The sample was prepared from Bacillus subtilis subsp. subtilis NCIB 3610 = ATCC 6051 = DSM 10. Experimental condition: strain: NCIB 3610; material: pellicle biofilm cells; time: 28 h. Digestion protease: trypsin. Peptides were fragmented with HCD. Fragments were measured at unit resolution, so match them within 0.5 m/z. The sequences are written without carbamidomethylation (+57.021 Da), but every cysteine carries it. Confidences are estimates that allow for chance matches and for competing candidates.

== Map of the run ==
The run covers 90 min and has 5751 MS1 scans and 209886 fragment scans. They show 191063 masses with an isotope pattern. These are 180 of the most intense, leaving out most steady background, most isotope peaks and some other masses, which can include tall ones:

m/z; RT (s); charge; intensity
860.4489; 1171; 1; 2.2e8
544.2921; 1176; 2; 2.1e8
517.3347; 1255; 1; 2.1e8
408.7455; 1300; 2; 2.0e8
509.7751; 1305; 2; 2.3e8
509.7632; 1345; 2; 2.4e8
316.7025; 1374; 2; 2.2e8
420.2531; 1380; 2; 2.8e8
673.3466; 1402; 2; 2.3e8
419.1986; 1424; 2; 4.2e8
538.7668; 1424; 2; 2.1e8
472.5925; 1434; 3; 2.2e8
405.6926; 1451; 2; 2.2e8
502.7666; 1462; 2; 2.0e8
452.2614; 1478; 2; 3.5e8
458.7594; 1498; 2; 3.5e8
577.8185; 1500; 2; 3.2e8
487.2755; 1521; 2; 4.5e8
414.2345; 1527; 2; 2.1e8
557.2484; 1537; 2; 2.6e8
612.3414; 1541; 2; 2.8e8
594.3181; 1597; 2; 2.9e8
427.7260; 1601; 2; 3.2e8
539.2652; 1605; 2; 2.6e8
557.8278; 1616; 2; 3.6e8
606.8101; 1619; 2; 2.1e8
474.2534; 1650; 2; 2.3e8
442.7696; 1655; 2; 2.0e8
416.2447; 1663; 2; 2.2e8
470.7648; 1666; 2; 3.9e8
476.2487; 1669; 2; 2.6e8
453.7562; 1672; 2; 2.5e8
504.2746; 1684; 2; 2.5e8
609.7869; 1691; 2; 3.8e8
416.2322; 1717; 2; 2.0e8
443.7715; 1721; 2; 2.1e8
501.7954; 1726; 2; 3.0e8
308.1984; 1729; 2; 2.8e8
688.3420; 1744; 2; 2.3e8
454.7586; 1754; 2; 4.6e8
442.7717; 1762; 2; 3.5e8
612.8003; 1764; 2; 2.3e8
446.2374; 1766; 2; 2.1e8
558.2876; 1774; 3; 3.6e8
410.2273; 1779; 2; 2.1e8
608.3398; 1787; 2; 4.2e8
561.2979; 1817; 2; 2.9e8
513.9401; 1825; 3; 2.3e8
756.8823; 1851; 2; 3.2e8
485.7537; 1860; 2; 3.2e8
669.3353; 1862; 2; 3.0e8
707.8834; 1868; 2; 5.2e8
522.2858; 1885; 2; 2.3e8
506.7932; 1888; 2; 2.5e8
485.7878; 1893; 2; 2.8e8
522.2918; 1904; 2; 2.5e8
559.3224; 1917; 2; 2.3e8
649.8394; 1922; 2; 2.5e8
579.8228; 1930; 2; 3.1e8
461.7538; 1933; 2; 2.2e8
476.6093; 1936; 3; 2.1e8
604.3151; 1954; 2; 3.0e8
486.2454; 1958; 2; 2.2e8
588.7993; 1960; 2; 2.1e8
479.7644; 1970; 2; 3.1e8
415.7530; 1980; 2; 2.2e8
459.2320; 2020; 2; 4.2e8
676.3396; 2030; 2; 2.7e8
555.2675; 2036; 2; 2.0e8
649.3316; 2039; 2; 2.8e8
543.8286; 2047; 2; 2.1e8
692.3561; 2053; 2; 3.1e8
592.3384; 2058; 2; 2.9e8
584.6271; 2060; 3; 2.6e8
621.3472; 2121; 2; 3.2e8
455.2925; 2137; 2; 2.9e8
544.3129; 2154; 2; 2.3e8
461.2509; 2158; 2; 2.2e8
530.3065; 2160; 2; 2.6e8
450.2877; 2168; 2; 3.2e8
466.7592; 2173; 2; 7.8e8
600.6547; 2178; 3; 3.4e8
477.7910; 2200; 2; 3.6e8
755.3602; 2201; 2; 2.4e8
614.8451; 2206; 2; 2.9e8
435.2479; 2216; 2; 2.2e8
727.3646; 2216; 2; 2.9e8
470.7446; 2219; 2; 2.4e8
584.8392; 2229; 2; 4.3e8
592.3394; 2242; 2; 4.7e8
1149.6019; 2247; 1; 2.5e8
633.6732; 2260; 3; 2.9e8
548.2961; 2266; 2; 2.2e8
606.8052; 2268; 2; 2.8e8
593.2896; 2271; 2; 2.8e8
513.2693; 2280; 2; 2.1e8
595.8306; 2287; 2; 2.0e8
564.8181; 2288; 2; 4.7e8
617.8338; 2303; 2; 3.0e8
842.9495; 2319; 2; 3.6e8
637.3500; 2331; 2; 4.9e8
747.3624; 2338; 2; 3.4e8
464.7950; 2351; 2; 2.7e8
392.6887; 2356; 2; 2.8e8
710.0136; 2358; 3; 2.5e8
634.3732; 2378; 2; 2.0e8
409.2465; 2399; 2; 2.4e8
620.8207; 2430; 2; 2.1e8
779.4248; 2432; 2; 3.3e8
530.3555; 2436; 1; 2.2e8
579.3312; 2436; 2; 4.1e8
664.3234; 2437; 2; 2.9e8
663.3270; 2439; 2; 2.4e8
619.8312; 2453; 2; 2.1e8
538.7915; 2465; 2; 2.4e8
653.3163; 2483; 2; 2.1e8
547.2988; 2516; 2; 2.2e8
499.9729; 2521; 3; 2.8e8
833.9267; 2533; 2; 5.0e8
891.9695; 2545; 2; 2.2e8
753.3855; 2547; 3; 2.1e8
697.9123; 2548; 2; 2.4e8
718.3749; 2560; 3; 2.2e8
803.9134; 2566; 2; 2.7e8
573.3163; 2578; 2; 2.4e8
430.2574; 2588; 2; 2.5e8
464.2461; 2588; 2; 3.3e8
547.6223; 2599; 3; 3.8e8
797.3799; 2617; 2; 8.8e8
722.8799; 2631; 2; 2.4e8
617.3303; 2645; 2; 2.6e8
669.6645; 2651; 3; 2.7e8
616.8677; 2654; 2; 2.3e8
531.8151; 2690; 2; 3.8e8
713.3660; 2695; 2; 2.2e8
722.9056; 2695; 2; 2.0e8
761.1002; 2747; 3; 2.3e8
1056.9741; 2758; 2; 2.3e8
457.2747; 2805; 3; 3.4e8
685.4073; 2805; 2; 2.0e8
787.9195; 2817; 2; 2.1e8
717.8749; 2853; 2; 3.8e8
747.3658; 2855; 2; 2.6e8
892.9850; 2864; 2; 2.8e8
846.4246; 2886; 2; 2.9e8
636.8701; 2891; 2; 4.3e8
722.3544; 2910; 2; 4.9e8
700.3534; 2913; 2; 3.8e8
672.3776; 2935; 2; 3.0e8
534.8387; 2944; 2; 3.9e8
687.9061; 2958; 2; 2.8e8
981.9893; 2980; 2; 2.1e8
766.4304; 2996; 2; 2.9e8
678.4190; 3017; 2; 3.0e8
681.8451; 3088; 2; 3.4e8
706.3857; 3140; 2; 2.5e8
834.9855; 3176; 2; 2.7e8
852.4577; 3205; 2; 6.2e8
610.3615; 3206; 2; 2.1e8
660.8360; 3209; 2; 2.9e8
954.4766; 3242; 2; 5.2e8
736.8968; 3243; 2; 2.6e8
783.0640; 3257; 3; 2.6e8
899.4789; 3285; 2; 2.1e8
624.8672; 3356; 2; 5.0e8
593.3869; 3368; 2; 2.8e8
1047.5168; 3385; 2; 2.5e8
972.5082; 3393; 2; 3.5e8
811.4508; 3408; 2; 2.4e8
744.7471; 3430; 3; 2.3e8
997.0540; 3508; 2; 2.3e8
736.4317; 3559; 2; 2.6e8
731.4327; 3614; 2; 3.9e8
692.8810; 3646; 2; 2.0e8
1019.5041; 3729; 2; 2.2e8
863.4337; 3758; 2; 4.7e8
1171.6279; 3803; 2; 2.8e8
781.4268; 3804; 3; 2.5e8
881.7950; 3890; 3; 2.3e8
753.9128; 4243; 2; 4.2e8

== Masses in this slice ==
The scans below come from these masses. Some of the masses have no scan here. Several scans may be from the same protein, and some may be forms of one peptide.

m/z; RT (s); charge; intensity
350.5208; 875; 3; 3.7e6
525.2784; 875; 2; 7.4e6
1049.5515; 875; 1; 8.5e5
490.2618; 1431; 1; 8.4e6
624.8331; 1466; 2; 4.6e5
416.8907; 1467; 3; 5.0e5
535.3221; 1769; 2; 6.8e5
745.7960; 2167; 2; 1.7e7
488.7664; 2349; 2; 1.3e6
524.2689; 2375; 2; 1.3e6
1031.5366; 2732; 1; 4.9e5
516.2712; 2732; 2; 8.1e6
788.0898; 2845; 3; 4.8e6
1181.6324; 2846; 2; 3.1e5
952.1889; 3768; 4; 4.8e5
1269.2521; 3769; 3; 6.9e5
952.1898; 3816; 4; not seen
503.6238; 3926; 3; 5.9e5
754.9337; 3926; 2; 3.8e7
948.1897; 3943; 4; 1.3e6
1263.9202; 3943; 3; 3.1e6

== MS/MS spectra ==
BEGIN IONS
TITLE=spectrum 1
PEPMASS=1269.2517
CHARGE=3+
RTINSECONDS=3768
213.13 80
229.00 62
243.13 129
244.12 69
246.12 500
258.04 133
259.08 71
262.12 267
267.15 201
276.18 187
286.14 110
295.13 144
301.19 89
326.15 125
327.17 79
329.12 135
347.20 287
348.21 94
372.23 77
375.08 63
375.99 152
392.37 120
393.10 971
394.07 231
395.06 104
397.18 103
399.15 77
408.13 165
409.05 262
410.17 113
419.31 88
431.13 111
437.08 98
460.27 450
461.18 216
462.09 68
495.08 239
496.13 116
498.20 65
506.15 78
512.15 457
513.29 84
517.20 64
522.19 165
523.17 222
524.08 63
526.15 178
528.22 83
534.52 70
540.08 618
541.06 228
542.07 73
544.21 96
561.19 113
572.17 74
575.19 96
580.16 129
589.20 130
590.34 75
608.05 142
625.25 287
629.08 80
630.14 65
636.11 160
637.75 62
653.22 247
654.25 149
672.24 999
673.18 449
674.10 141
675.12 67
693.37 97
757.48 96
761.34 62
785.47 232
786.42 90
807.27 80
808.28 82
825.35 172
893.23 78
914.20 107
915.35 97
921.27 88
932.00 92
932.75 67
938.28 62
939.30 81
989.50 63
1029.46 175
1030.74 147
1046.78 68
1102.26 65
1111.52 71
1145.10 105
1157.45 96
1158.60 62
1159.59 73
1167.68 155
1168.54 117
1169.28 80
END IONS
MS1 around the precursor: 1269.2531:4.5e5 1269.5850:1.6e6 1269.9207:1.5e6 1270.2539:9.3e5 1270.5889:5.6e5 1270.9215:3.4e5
Ranked matches:
#1 MNM(+15.99)FIGDILEEYNQNDWYELNKDELPDLAEK	more likely than not
#2 M(+15.99)NMFIGDILEEYNQNDWYELNKDELPDLAEK	less likely
Peak labels, taking the likeliest candidate: 276.18 y2, 347.20 y3, 460.27 y4, 575.19 y5, 672.24 y6, 785.47 y7, 1029.46 y9, 757.48 y13²⁺, 932.00 y15²⁺, 989.50 y16²⁺, 1167.68 y19²⁺, 246.12 b2, 393.10 b3, 540.08 b4, 653.22 b5, 825.35 b7, 938.28 b8, 229.00 b2-NH3, 375.08 b3-H2O, 522.19 b4-H2O, 523.17 b4-NH3, 807.27 b7-H2O, 808.28 b7-NH3, 512.15 a4, 625.25 a5, 394.07 b3+i, 524.08 b4-NH3+i, 541.06 b4+i, 673.18 y6+i, 786.42 y7+i

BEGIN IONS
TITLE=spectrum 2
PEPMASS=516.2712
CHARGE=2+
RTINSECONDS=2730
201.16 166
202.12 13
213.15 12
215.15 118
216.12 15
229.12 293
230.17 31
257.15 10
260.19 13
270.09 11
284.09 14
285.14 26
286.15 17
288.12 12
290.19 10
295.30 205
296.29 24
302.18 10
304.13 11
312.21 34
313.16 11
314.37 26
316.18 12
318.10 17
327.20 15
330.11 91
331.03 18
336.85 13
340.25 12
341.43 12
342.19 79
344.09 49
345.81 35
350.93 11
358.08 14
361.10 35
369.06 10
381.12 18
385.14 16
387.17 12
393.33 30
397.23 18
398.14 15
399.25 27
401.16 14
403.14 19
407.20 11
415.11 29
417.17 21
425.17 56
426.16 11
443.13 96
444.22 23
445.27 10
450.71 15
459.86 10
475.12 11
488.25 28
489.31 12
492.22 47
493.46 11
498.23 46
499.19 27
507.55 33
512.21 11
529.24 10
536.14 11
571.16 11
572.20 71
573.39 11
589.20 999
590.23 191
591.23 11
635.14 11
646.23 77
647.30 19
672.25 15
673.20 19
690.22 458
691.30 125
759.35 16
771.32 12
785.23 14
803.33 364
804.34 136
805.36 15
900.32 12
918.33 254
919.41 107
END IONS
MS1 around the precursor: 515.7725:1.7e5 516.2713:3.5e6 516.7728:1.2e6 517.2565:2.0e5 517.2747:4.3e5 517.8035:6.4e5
Ranked matches:
#1 LDITPMWR	almost certain
Peak labels: 361.10 y2, 492.22 y3, 589.20 y4, 295.30 y4²⁺, 690.22 y5, 345.81 y5²⁺, 803.33 y6, 918.33 y7, 229.12 b2, 342.19 b3, 443.13 b4, 344.09 y2-NH3, 572.20 y4-NH3, 425.17 b4-H2O, 201.16 a2, 415.11 a4, 426.16 b4-H2O+i, 444.22 b4+i, 573.39 y4-NH3+i, 590.23 y4+i, 691.30 y5+i, 804.34 y6+i, 919.41 y7+i

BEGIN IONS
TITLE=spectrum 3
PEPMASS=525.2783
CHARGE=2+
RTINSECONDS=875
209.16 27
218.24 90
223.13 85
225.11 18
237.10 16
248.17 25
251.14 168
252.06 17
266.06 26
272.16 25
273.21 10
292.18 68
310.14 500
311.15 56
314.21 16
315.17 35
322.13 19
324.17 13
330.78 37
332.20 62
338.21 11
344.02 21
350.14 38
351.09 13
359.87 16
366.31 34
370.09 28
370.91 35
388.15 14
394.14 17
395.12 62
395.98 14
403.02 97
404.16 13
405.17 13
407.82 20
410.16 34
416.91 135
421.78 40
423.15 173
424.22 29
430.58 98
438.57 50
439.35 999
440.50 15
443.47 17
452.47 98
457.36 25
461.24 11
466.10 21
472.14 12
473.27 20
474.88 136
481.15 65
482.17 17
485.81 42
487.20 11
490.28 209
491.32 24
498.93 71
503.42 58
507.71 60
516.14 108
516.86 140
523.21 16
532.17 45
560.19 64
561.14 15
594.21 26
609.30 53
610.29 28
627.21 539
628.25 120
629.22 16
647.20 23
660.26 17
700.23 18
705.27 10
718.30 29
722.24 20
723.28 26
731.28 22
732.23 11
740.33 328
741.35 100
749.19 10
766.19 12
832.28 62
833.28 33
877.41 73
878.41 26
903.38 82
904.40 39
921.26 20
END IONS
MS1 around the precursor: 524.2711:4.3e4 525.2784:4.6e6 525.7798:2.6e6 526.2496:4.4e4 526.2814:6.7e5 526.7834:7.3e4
Ranked matches:
#1 TAHLHSANAK	almost certain
Peak labels: 218.24 y2, 332.20 y3, 403.02 y4, 490.28 y5, 627.21 y6, 740.33 y7, 877.41 y8, 439.35 y8²⁺, 474.88 y9²⁺, 310.14 b3, 423.15 b4, 560.19 b5, 647.20 b6, 718.30 b7, 832.28 b8, 416.91 b8²⁺, 903.38 b9, 609.30 y6-H2O, 722.24 y7-H2O, 723.28 y7-NH3, 395.12 a4, 516.14 precursor-H2O²⁺, 404.16 y4+i, 424.22 b4+i, 491.32 y5+i, 561.14 b5+i, 628.25 y6+i, 741.35 y7+i, 833.28 b8+i, 878.41 y8+i, 904.40 b9+i

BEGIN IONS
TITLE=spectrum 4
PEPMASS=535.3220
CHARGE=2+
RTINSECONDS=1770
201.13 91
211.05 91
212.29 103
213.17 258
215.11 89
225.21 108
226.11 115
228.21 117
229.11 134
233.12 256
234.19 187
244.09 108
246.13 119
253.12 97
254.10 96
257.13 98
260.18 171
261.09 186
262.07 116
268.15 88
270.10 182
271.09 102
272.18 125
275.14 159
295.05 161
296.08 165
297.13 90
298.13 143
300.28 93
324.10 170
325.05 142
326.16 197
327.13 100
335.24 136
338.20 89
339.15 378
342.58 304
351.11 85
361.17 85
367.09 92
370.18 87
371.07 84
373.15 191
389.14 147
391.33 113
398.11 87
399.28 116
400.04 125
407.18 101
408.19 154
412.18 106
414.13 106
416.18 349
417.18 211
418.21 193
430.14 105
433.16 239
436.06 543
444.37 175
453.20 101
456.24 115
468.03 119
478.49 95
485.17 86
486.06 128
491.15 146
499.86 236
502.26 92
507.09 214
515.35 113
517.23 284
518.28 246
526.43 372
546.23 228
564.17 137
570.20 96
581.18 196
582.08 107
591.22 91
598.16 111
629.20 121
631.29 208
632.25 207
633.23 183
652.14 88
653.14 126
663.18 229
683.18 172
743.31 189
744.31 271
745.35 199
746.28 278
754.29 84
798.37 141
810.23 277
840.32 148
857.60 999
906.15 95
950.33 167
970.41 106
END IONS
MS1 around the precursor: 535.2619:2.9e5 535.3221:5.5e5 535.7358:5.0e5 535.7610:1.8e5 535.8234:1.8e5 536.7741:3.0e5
Ranked matches:
#1 VLNNNAALIK	almost certain
Peak labels: 260.18 y2, 373.15 y3, 444.37 y4, 515.35 y5, 743.31 y7, 857.60 y8, 213.17 b2, 526.43 precursor-H2O²⁺

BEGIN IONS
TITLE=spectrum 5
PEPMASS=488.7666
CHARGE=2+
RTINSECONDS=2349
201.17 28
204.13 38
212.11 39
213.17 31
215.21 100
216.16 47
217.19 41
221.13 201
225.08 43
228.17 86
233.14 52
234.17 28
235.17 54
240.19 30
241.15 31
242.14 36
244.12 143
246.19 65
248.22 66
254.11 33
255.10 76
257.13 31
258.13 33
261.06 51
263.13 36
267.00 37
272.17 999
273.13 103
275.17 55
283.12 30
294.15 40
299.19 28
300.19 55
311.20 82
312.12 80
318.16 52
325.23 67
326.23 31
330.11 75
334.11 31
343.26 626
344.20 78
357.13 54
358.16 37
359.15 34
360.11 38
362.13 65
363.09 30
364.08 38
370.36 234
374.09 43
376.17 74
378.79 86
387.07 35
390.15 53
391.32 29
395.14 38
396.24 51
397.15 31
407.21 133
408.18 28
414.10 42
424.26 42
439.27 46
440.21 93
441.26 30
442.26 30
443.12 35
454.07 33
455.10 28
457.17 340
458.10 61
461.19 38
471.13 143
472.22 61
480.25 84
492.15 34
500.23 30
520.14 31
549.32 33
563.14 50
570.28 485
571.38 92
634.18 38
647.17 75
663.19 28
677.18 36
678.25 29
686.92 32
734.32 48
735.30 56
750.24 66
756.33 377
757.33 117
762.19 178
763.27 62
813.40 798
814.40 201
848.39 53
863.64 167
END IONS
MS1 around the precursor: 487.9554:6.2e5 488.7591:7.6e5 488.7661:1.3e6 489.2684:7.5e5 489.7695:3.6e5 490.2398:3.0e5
Ranked matches:
#1 YGWLNPVK	almost certain
Peak labels: 246.19 y2, 343.26 y3, 457.17 y4, 570.28 y5, 756.33 y6, 378.79 y6²⁺, 813.40 y7, 221.13 b2, 407.21 b3, 520.14 b4, 634.18 b5, 228.17 y2-H2O, 440.21 y4-NH3, 408.18 b3+i, 441.26 y4-NH3+i, 458.10 y4+i, 571.38 y5+i, 757.33 y6+i, 814.40 y7+i

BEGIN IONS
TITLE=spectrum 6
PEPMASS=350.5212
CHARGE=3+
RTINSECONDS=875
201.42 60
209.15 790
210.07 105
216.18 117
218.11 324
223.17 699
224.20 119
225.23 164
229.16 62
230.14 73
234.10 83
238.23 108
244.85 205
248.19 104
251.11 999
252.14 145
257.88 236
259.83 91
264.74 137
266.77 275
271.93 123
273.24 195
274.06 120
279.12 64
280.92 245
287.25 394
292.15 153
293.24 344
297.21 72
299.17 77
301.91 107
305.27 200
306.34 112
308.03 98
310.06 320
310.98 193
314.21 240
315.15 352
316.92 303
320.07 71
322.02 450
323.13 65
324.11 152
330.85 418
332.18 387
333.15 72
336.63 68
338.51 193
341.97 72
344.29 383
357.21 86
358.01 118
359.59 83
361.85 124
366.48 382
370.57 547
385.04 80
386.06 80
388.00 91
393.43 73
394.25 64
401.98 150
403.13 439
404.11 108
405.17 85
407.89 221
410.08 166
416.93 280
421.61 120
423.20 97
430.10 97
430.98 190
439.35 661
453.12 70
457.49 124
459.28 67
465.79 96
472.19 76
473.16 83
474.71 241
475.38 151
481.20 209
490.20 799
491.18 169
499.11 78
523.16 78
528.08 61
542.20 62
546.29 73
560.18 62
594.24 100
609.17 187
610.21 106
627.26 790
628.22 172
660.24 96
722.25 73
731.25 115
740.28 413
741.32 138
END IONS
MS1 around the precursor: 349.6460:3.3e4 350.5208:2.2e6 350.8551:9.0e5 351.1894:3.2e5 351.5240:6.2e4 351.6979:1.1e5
Same neutral mass as scan 3, in a different charge state and at about the same time. The peaks in common include scan 3's y2, y3, y4, y5, y6, y7, y8²⁺ and y9²⁺.
Ranked matches:
#1 TAHLHSANAK	almost certain
Peak labels: 218.11 y2, 332.18 y3, 403.13 y4, 490.20 y5, 627.26 y6, 740.28 y7, 370.57 y7²⁺, 439.35 y8²⁺, 293.24 y8³⁺, 474.71 y9²⁺, 316.92 y9³⁺, 310.06 b3, 423.20 b4, 560.18 b5, 324.11 b6²⁺, 359.59 b7²⁺, 416.93 b8²⁺, 472.19 y5-H2O, 542.20 b5-H2O, 314.21 y6²⁺ or y3-H2O, 315.15 b6-H2O²⁺ or y3-NH3, 404.11 y4+i, 491.18 y5+i, 628.22 y6+i, 741.32 y7+i

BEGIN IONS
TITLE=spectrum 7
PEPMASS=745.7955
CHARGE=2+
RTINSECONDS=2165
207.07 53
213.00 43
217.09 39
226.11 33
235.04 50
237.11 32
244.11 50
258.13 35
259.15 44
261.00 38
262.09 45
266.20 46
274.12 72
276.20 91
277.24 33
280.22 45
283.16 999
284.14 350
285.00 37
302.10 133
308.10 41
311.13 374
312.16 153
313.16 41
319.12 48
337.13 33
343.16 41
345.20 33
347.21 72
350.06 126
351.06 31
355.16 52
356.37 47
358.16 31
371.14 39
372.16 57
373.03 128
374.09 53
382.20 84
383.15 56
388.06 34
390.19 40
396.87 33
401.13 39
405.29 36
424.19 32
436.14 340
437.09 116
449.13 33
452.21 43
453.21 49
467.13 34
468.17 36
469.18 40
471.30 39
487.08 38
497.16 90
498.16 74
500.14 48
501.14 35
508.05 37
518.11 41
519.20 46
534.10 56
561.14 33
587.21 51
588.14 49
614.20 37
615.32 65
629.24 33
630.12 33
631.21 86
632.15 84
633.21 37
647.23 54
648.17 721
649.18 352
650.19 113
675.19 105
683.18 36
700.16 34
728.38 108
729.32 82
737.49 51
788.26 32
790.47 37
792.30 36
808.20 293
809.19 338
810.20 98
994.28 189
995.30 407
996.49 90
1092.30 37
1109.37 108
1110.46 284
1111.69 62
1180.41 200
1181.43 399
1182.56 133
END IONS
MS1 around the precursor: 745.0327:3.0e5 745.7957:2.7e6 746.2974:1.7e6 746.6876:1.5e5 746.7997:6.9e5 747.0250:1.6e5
Ranked matches:
#1 FYADWCPDCTR	almost certain
Peak labels: 276.20 y2, 436.14 y3, 648.17 y5, 808.20 y6, 994.28 y7, 1109.37 y8, 1180.41 y9, 311.13 b2, 382.20 b3, 497.16 b4, 683.18 b5, 258.13 y2-H2O, 631.21 y5-NH3, 1092.30 y8-NH3, 283.16 a2, 469.18 a4, 437.09 y3+i, 649.18 y5+i

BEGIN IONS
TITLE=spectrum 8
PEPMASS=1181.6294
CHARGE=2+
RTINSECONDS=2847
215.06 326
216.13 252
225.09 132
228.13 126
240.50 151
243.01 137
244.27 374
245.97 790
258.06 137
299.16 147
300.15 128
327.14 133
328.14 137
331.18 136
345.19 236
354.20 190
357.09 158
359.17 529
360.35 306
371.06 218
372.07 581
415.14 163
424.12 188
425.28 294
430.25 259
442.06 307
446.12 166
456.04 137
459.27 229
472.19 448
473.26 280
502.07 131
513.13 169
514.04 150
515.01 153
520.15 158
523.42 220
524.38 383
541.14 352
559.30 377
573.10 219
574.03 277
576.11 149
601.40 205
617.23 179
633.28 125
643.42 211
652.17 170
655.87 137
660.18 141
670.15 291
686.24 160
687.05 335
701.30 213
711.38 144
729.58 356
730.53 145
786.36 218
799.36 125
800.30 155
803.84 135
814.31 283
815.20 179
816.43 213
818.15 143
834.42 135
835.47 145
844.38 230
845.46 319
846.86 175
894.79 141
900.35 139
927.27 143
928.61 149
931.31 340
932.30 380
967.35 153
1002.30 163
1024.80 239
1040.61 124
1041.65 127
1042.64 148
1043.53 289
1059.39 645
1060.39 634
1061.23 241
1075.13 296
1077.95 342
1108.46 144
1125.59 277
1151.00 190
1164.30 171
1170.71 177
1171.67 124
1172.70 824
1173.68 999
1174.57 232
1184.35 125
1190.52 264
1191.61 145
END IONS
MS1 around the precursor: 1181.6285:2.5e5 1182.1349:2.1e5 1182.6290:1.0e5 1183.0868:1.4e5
Ranked matches:
#1 ITTNEQFNELIQSDKEIIVK	almost certain
Peak labels: 245.97 y2, 359.17 y3, 472.19 y4, 601.40 y5, 729.58 y6, 844.38 y7, 931.31 y8, 643.42 y11²⁺, 215.06 b2, 430.25 b4, 559.30 b5, 687.05 b6, 834.42 b7, 1190.52 b10, 228.13 y2-H2O, 711.38 y6-H2O, 541.14 b5-H2O, 670.15 b6-NH3, 816.43 b7-H2O, 1059.39 y9 or b9-H2O, 730.53 y6+i, 1191.61 b10+i

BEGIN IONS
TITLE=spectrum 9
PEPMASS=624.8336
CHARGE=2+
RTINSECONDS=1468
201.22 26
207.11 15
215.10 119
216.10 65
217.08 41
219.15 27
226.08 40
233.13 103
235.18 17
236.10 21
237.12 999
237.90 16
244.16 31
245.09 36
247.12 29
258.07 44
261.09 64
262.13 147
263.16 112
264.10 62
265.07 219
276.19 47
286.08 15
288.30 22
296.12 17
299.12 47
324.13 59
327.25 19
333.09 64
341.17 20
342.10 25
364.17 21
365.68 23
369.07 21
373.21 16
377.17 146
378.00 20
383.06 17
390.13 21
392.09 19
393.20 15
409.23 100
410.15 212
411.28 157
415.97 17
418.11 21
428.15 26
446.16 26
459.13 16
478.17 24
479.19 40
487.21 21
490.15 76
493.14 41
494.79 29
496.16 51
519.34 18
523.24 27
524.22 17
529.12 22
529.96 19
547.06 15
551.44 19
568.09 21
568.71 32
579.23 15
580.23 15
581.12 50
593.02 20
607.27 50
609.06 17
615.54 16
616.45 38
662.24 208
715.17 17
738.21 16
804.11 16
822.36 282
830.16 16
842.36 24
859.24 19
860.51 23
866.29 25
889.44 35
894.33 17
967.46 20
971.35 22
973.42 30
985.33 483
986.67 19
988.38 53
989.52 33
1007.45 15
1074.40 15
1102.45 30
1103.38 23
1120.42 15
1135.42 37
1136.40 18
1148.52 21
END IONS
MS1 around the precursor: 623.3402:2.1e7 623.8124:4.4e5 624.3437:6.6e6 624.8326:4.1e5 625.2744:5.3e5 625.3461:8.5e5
Ranked matches:
#1 IFVVRDENEK	highly likely
Peak labels: 276.19 y2, 390.13 y3, 889.44 y7, 988.38 y8, 1135.42 y9, 261.09 b2, 973.42 b8, 1102.45 b9, 258.07 y2-H2O, 971.35 y8-NH3, 342.10 b3-H2O, 842.36 b7-NH3, 233.13 a2, 989.52 y8+i, 1103.38 b9+i, 1136.40 y9+i

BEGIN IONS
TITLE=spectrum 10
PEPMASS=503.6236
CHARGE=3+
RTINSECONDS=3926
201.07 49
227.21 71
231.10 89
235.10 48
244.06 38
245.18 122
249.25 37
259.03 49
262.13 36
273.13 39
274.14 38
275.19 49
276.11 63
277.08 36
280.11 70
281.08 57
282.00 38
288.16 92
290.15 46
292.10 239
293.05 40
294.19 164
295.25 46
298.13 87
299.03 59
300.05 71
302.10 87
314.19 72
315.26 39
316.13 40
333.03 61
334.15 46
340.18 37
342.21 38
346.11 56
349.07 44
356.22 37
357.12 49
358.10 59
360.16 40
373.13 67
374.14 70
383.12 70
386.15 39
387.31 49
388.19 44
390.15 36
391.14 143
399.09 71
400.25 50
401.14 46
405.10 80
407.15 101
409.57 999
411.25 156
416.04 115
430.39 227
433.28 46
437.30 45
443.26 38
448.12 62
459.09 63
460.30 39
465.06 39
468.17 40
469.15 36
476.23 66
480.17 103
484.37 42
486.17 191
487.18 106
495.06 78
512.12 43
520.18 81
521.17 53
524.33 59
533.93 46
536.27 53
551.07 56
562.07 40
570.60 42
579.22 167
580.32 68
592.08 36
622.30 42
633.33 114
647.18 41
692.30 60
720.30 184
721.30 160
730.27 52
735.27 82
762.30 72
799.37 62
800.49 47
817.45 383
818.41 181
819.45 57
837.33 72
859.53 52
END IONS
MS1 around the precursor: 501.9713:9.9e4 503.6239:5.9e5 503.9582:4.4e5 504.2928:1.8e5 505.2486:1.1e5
Ranked matches:
#1 YQVMGIPSLLIFK	almost certain
Peak labels: 294.19 y2, 407.15 y3, 520.18 y4, 633.33 y5, 720.30 y6, 817.45 y7, 409.57 y7²⁺, 292.10 b2, 391.14 b3, 579.22 b5, 692.30 b6, 486.17 b9-H2O²⁺, 580.32 b5+i, 818.41 y7+i

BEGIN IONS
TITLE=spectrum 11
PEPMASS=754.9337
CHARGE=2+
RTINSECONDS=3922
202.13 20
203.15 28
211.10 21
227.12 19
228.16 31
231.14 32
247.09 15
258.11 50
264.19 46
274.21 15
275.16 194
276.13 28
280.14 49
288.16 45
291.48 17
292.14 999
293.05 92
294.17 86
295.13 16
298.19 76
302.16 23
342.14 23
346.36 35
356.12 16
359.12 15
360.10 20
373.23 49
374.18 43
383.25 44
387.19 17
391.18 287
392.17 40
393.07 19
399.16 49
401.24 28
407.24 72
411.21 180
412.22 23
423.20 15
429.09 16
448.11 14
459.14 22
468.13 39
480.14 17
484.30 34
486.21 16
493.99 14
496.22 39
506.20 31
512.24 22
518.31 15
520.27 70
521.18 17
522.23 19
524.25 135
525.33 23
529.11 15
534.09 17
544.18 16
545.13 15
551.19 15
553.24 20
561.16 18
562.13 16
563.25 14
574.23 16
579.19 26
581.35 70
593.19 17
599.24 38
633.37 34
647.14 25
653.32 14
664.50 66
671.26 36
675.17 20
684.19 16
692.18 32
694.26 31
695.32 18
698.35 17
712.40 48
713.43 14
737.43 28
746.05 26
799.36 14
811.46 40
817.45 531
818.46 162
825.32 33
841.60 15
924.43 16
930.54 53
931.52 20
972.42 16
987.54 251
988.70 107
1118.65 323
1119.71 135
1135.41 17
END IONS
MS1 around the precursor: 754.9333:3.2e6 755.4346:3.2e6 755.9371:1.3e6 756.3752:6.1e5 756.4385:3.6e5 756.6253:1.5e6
Same neutral mass as scan 10, at another charge and at about the same time. The peaks in common include scan 10's b2, b3, b5, y2, y3, y4, y5 and y7.
Ranked matches:
#1 YQVMGIPSLLIFK	almost certain
Peak labels: 294.17 y2, 407.24 y3, 520.27 y4, 633.37 y5, 817.45 y7, 930.54 y8, 987.54 y9, 1118.65 y10, 292.14 b2, 391.18 b3, 579.19 b5, 275.16 b2-NH3, 373.23 b3-H2O, 264.19 a2, 746.05 precursor-H2O²⁺, 392.17 b3+i, 521.18 y4+i, 818.46 y7+i, 931.52 y8+i, 988.70 y9+i, 1119.71 y10+i

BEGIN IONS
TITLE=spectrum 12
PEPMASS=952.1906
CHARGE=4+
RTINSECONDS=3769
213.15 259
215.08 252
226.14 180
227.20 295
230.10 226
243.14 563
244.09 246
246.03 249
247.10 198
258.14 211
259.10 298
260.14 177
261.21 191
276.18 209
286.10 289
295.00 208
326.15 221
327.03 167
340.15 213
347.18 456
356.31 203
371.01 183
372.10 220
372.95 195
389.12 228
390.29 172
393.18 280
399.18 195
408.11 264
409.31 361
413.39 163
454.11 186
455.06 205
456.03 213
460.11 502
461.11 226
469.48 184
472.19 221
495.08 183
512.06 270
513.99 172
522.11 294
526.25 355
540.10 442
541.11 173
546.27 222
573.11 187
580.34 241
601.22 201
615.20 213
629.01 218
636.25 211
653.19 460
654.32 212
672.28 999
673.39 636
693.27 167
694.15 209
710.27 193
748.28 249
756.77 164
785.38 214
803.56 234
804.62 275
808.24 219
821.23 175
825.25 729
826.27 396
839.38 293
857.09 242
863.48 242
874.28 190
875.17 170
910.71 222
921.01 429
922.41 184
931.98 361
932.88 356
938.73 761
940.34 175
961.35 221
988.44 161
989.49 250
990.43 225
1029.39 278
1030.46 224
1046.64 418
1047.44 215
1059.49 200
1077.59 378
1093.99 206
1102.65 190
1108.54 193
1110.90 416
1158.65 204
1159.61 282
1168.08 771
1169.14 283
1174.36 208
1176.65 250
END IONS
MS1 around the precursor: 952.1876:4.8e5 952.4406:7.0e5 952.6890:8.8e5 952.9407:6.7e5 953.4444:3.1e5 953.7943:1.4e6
Ranked matches:
#1 MNM(+15.99)FIGDILEEYNQNDWYELNKDELPDLAEK	more likely than not
#2 M(+15.99)NMFIGDILEEYNQNDWYELNKDELPDLAEK	less likely
Peak labels, taking the likeliest candidate: 276.18 y2, 347.18 y3, 460.11 y4, 672.28 y6, 785.38 y7, 1029.39 y9, 931.98 y15²⁺, 989.49 y16²⁺, 1046.64 y17²⁺, 1110.90 y18²⁺, 246.03 b2, 540.10 b4, 653.19 b5, 710.27 b6, 825.25 b7, 259.10 y2-NH3, 522.11 b4-H2O, 808.24 b7-NH3, 393.18 y7²⁺ or b3, 541.11 b4+i, 826.27 b7+i, 1030.46 y9+i

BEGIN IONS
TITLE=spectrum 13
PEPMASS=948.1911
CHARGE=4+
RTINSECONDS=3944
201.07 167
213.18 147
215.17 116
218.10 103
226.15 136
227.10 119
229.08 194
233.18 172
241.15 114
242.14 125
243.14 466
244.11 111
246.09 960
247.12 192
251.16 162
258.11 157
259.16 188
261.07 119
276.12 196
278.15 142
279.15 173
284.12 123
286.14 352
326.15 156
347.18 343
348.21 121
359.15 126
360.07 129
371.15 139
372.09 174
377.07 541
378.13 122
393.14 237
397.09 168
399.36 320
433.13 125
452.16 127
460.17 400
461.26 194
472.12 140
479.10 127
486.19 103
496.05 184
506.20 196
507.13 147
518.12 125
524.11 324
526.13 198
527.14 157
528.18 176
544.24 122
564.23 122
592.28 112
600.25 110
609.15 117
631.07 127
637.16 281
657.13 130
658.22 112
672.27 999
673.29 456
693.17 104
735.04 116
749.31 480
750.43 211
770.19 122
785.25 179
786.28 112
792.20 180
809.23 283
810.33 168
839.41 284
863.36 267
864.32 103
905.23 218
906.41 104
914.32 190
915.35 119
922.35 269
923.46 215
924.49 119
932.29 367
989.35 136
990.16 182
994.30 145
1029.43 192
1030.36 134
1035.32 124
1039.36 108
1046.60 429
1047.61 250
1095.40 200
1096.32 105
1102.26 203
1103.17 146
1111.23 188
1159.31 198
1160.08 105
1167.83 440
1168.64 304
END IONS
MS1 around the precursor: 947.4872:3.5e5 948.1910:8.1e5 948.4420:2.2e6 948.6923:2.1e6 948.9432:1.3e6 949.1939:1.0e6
Ranked matches:
#1 MNMFIGDILEEYNQNDWYELNKDELPDLAEK	almost certain
Peak labels: 276.12 y2, 347.18 y3, 460.17 y4, 672.27 y6, 914.32 y8, 1029.43 y9, 932.29 y15²⁺, 989.35 y16²⁺, 1046.60 y17²⁺, 1167.83 y19²⁺, 246.09 b2, 377.07 b3, 524.11 b4, 637.16 b5, 809.23 b7, 922.35 b8, 258.11 y2-H2O, 360.07 b3-NH3, 792.20 b7-NH3, 378.13 b3+i, 673.29 y6+i, 810.33 b7+i, 915.35 y8+i, 1030.36 y9+i

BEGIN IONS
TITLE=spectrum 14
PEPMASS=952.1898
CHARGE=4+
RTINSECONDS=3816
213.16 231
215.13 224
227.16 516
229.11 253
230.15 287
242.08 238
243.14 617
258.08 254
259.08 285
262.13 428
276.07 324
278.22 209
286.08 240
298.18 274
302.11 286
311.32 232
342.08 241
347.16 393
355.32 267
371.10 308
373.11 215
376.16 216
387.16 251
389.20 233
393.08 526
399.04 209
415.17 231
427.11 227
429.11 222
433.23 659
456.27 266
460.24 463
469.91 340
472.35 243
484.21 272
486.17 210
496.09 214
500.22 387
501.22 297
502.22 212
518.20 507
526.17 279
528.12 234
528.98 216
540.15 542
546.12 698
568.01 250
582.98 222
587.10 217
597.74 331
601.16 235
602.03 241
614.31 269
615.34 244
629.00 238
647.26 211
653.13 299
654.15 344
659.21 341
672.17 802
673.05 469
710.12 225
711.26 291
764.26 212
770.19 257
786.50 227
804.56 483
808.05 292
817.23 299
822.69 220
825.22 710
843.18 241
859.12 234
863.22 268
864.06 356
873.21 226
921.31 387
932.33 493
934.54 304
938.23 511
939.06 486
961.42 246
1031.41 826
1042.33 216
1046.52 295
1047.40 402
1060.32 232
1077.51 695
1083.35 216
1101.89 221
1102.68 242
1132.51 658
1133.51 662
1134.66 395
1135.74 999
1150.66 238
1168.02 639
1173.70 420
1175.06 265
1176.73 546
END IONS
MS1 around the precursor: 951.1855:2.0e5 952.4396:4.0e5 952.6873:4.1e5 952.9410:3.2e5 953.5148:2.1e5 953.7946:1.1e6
Relative to scan 13, this peptide measures about 15.99 Da heavier. Recurring here: that scan's y2, y3, y4, y6, y15²⁺, y17²⁺ and y19²⁺. Moved by the same mass: that scan's b2 to 262.13, b3 to 393.08, b4 to 540.15, b5 to 653.13, b7 to 825.22.
Ranked matches:
#1 M(+15.99)NMFIGDILEEYNQNDWYELNKDELPDLAEK	about even
#2 MNM(+15.99)FIGDILEEYNQNDWYELNKDELPDLAEK	less likely
Peak labels, taking the likeliest candidate: 276.07 y2, 347.16 y3, 460.24 y4, 672.17 y6, 932.33 y15²⁺, 1046.52 y17²⁺, 1168.02 y19²⁺, 262.13 b2, 393.08 b3, 540.15 b4, 653.13 b5, 710.12 b6, 825.22 b7, 938.23 b8, 258.08 y2-H2O, 259.08 y2-NH3

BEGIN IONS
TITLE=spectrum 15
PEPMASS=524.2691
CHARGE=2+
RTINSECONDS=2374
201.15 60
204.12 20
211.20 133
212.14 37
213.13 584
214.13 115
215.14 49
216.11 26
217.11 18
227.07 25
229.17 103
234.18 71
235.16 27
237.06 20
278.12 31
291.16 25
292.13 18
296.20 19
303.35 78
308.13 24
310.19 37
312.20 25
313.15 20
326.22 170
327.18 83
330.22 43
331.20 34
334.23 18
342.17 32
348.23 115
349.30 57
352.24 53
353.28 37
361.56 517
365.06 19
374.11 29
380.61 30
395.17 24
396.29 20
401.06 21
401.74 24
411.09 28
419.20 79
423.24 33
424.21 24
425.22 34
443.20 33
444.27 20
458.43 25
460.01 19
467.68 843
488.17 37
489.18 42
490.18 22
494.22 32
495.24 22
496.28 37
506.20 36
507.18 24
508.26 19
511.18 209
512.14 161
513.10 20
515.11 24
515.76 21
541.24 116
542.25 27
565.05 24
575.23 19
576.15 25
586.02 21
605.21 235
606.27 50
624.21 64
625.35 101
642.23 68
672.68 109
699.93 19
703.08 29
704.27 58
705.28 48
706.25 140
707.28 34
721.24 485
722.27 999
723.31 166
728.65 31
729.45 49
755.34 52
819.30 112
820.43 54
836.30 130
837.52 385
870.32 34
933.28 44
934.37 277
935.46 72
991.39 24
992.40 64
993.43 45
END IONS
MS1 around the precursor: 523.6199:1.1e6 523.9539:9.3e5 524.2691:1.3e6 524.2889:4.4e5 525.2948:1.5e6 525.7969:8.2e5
Compared with scan 2, the neutral mass is about 16.00 Da heavier. Shared peaks include that scan's b2, b3 and b4. Shifted by that mass: that scan's y4 to 605.21, y5 to 706.25, y6 to 819.30, y7 to 934.37.
Ranked matches:
#1 LDITPM(+15.99)WR	almost certain
Peak labels: 605.21 y4, 706.25 y5, 819.30 y6, 934.37 y7, 467.68 y7²⁺, 229.17 b2, 342.17 b3, 443.20 b4, 425.22 b4-H2O, 201.15 a2, 606.27 y4+i, 707.28 y5+i, 820.43 y6+i, 935.46 y7+i

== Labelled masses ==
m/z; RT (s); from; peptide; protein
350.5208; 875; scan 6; TAHLHSANAK; ydbP
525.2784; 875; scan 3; TAHLHSANAK; ydbP
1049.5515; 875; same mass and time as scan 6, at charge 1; TAHLHSANAK; ydbP
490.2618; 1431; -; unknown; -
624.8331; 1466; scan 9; IFVVRDENEK; sacT
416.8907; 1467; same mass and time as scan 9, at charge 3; IFVVRDENEK; sacT
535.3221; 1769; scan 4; VLNNNAALIK; sacT
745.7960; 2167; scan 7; FYADWCPDCTR; ydbP
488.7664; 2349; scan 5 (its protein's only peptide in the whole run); YGWLNPVK; sirA (rests on one peptide)
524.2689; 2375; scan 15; LDITPM(+15.99)WR; qcrB
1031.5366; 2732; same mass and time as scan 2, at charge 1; LDITPMWR; qcrB
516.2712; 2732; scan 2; LDITPMWR; qcrB
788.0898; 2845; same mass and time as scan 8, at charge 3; ITTNEQFNELIQSDKEIIVK; ydbP
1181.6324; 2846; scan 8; ITTNEQFNELIQSDKEIIVK; ydbP
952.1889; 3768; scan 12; MNM(+15.99)FIGDILEEYNQNDWYELNKDELPDLAEK (site uncertain); ydbP
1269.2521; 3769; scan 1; MNM(+15.99)FIGDILEEYNQNDWYELNKDELPDLAEK (site uncertain); ydbP
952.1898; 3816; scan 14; M(+15.99)NMFIGDILEEYNQNDWYELNKDELPDLAEK (site uncertain); ydbP
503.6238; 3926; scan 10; YQVMGIPSLLIFK; ydbP
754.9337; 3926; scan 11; YQVMGIPSLLIFK; ydbP
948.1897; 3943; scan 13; MNMFIGDILEEYNQNDWYELNKDELPDLAEK; ydbP
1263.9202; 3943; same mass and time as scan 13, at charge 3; MNMFIGDILEEYNQNDWYELNKDELPDLAEK; ydbP

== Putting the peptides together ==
- Scans 1, 3, 6, 7, 8, 10, 11, 12, 13 and 14: 5 peptides of Thioredoxin-like protein YdbP (ydbP, P96611). These scans cover residues 4-78 and 83-92 of its 106 residues.
- Scans 4 and 9: 2 peptides of SacPA operon antiterminator (sacT, P26212). These scans cover residues 6-15 and 46-55 of its 276 residues.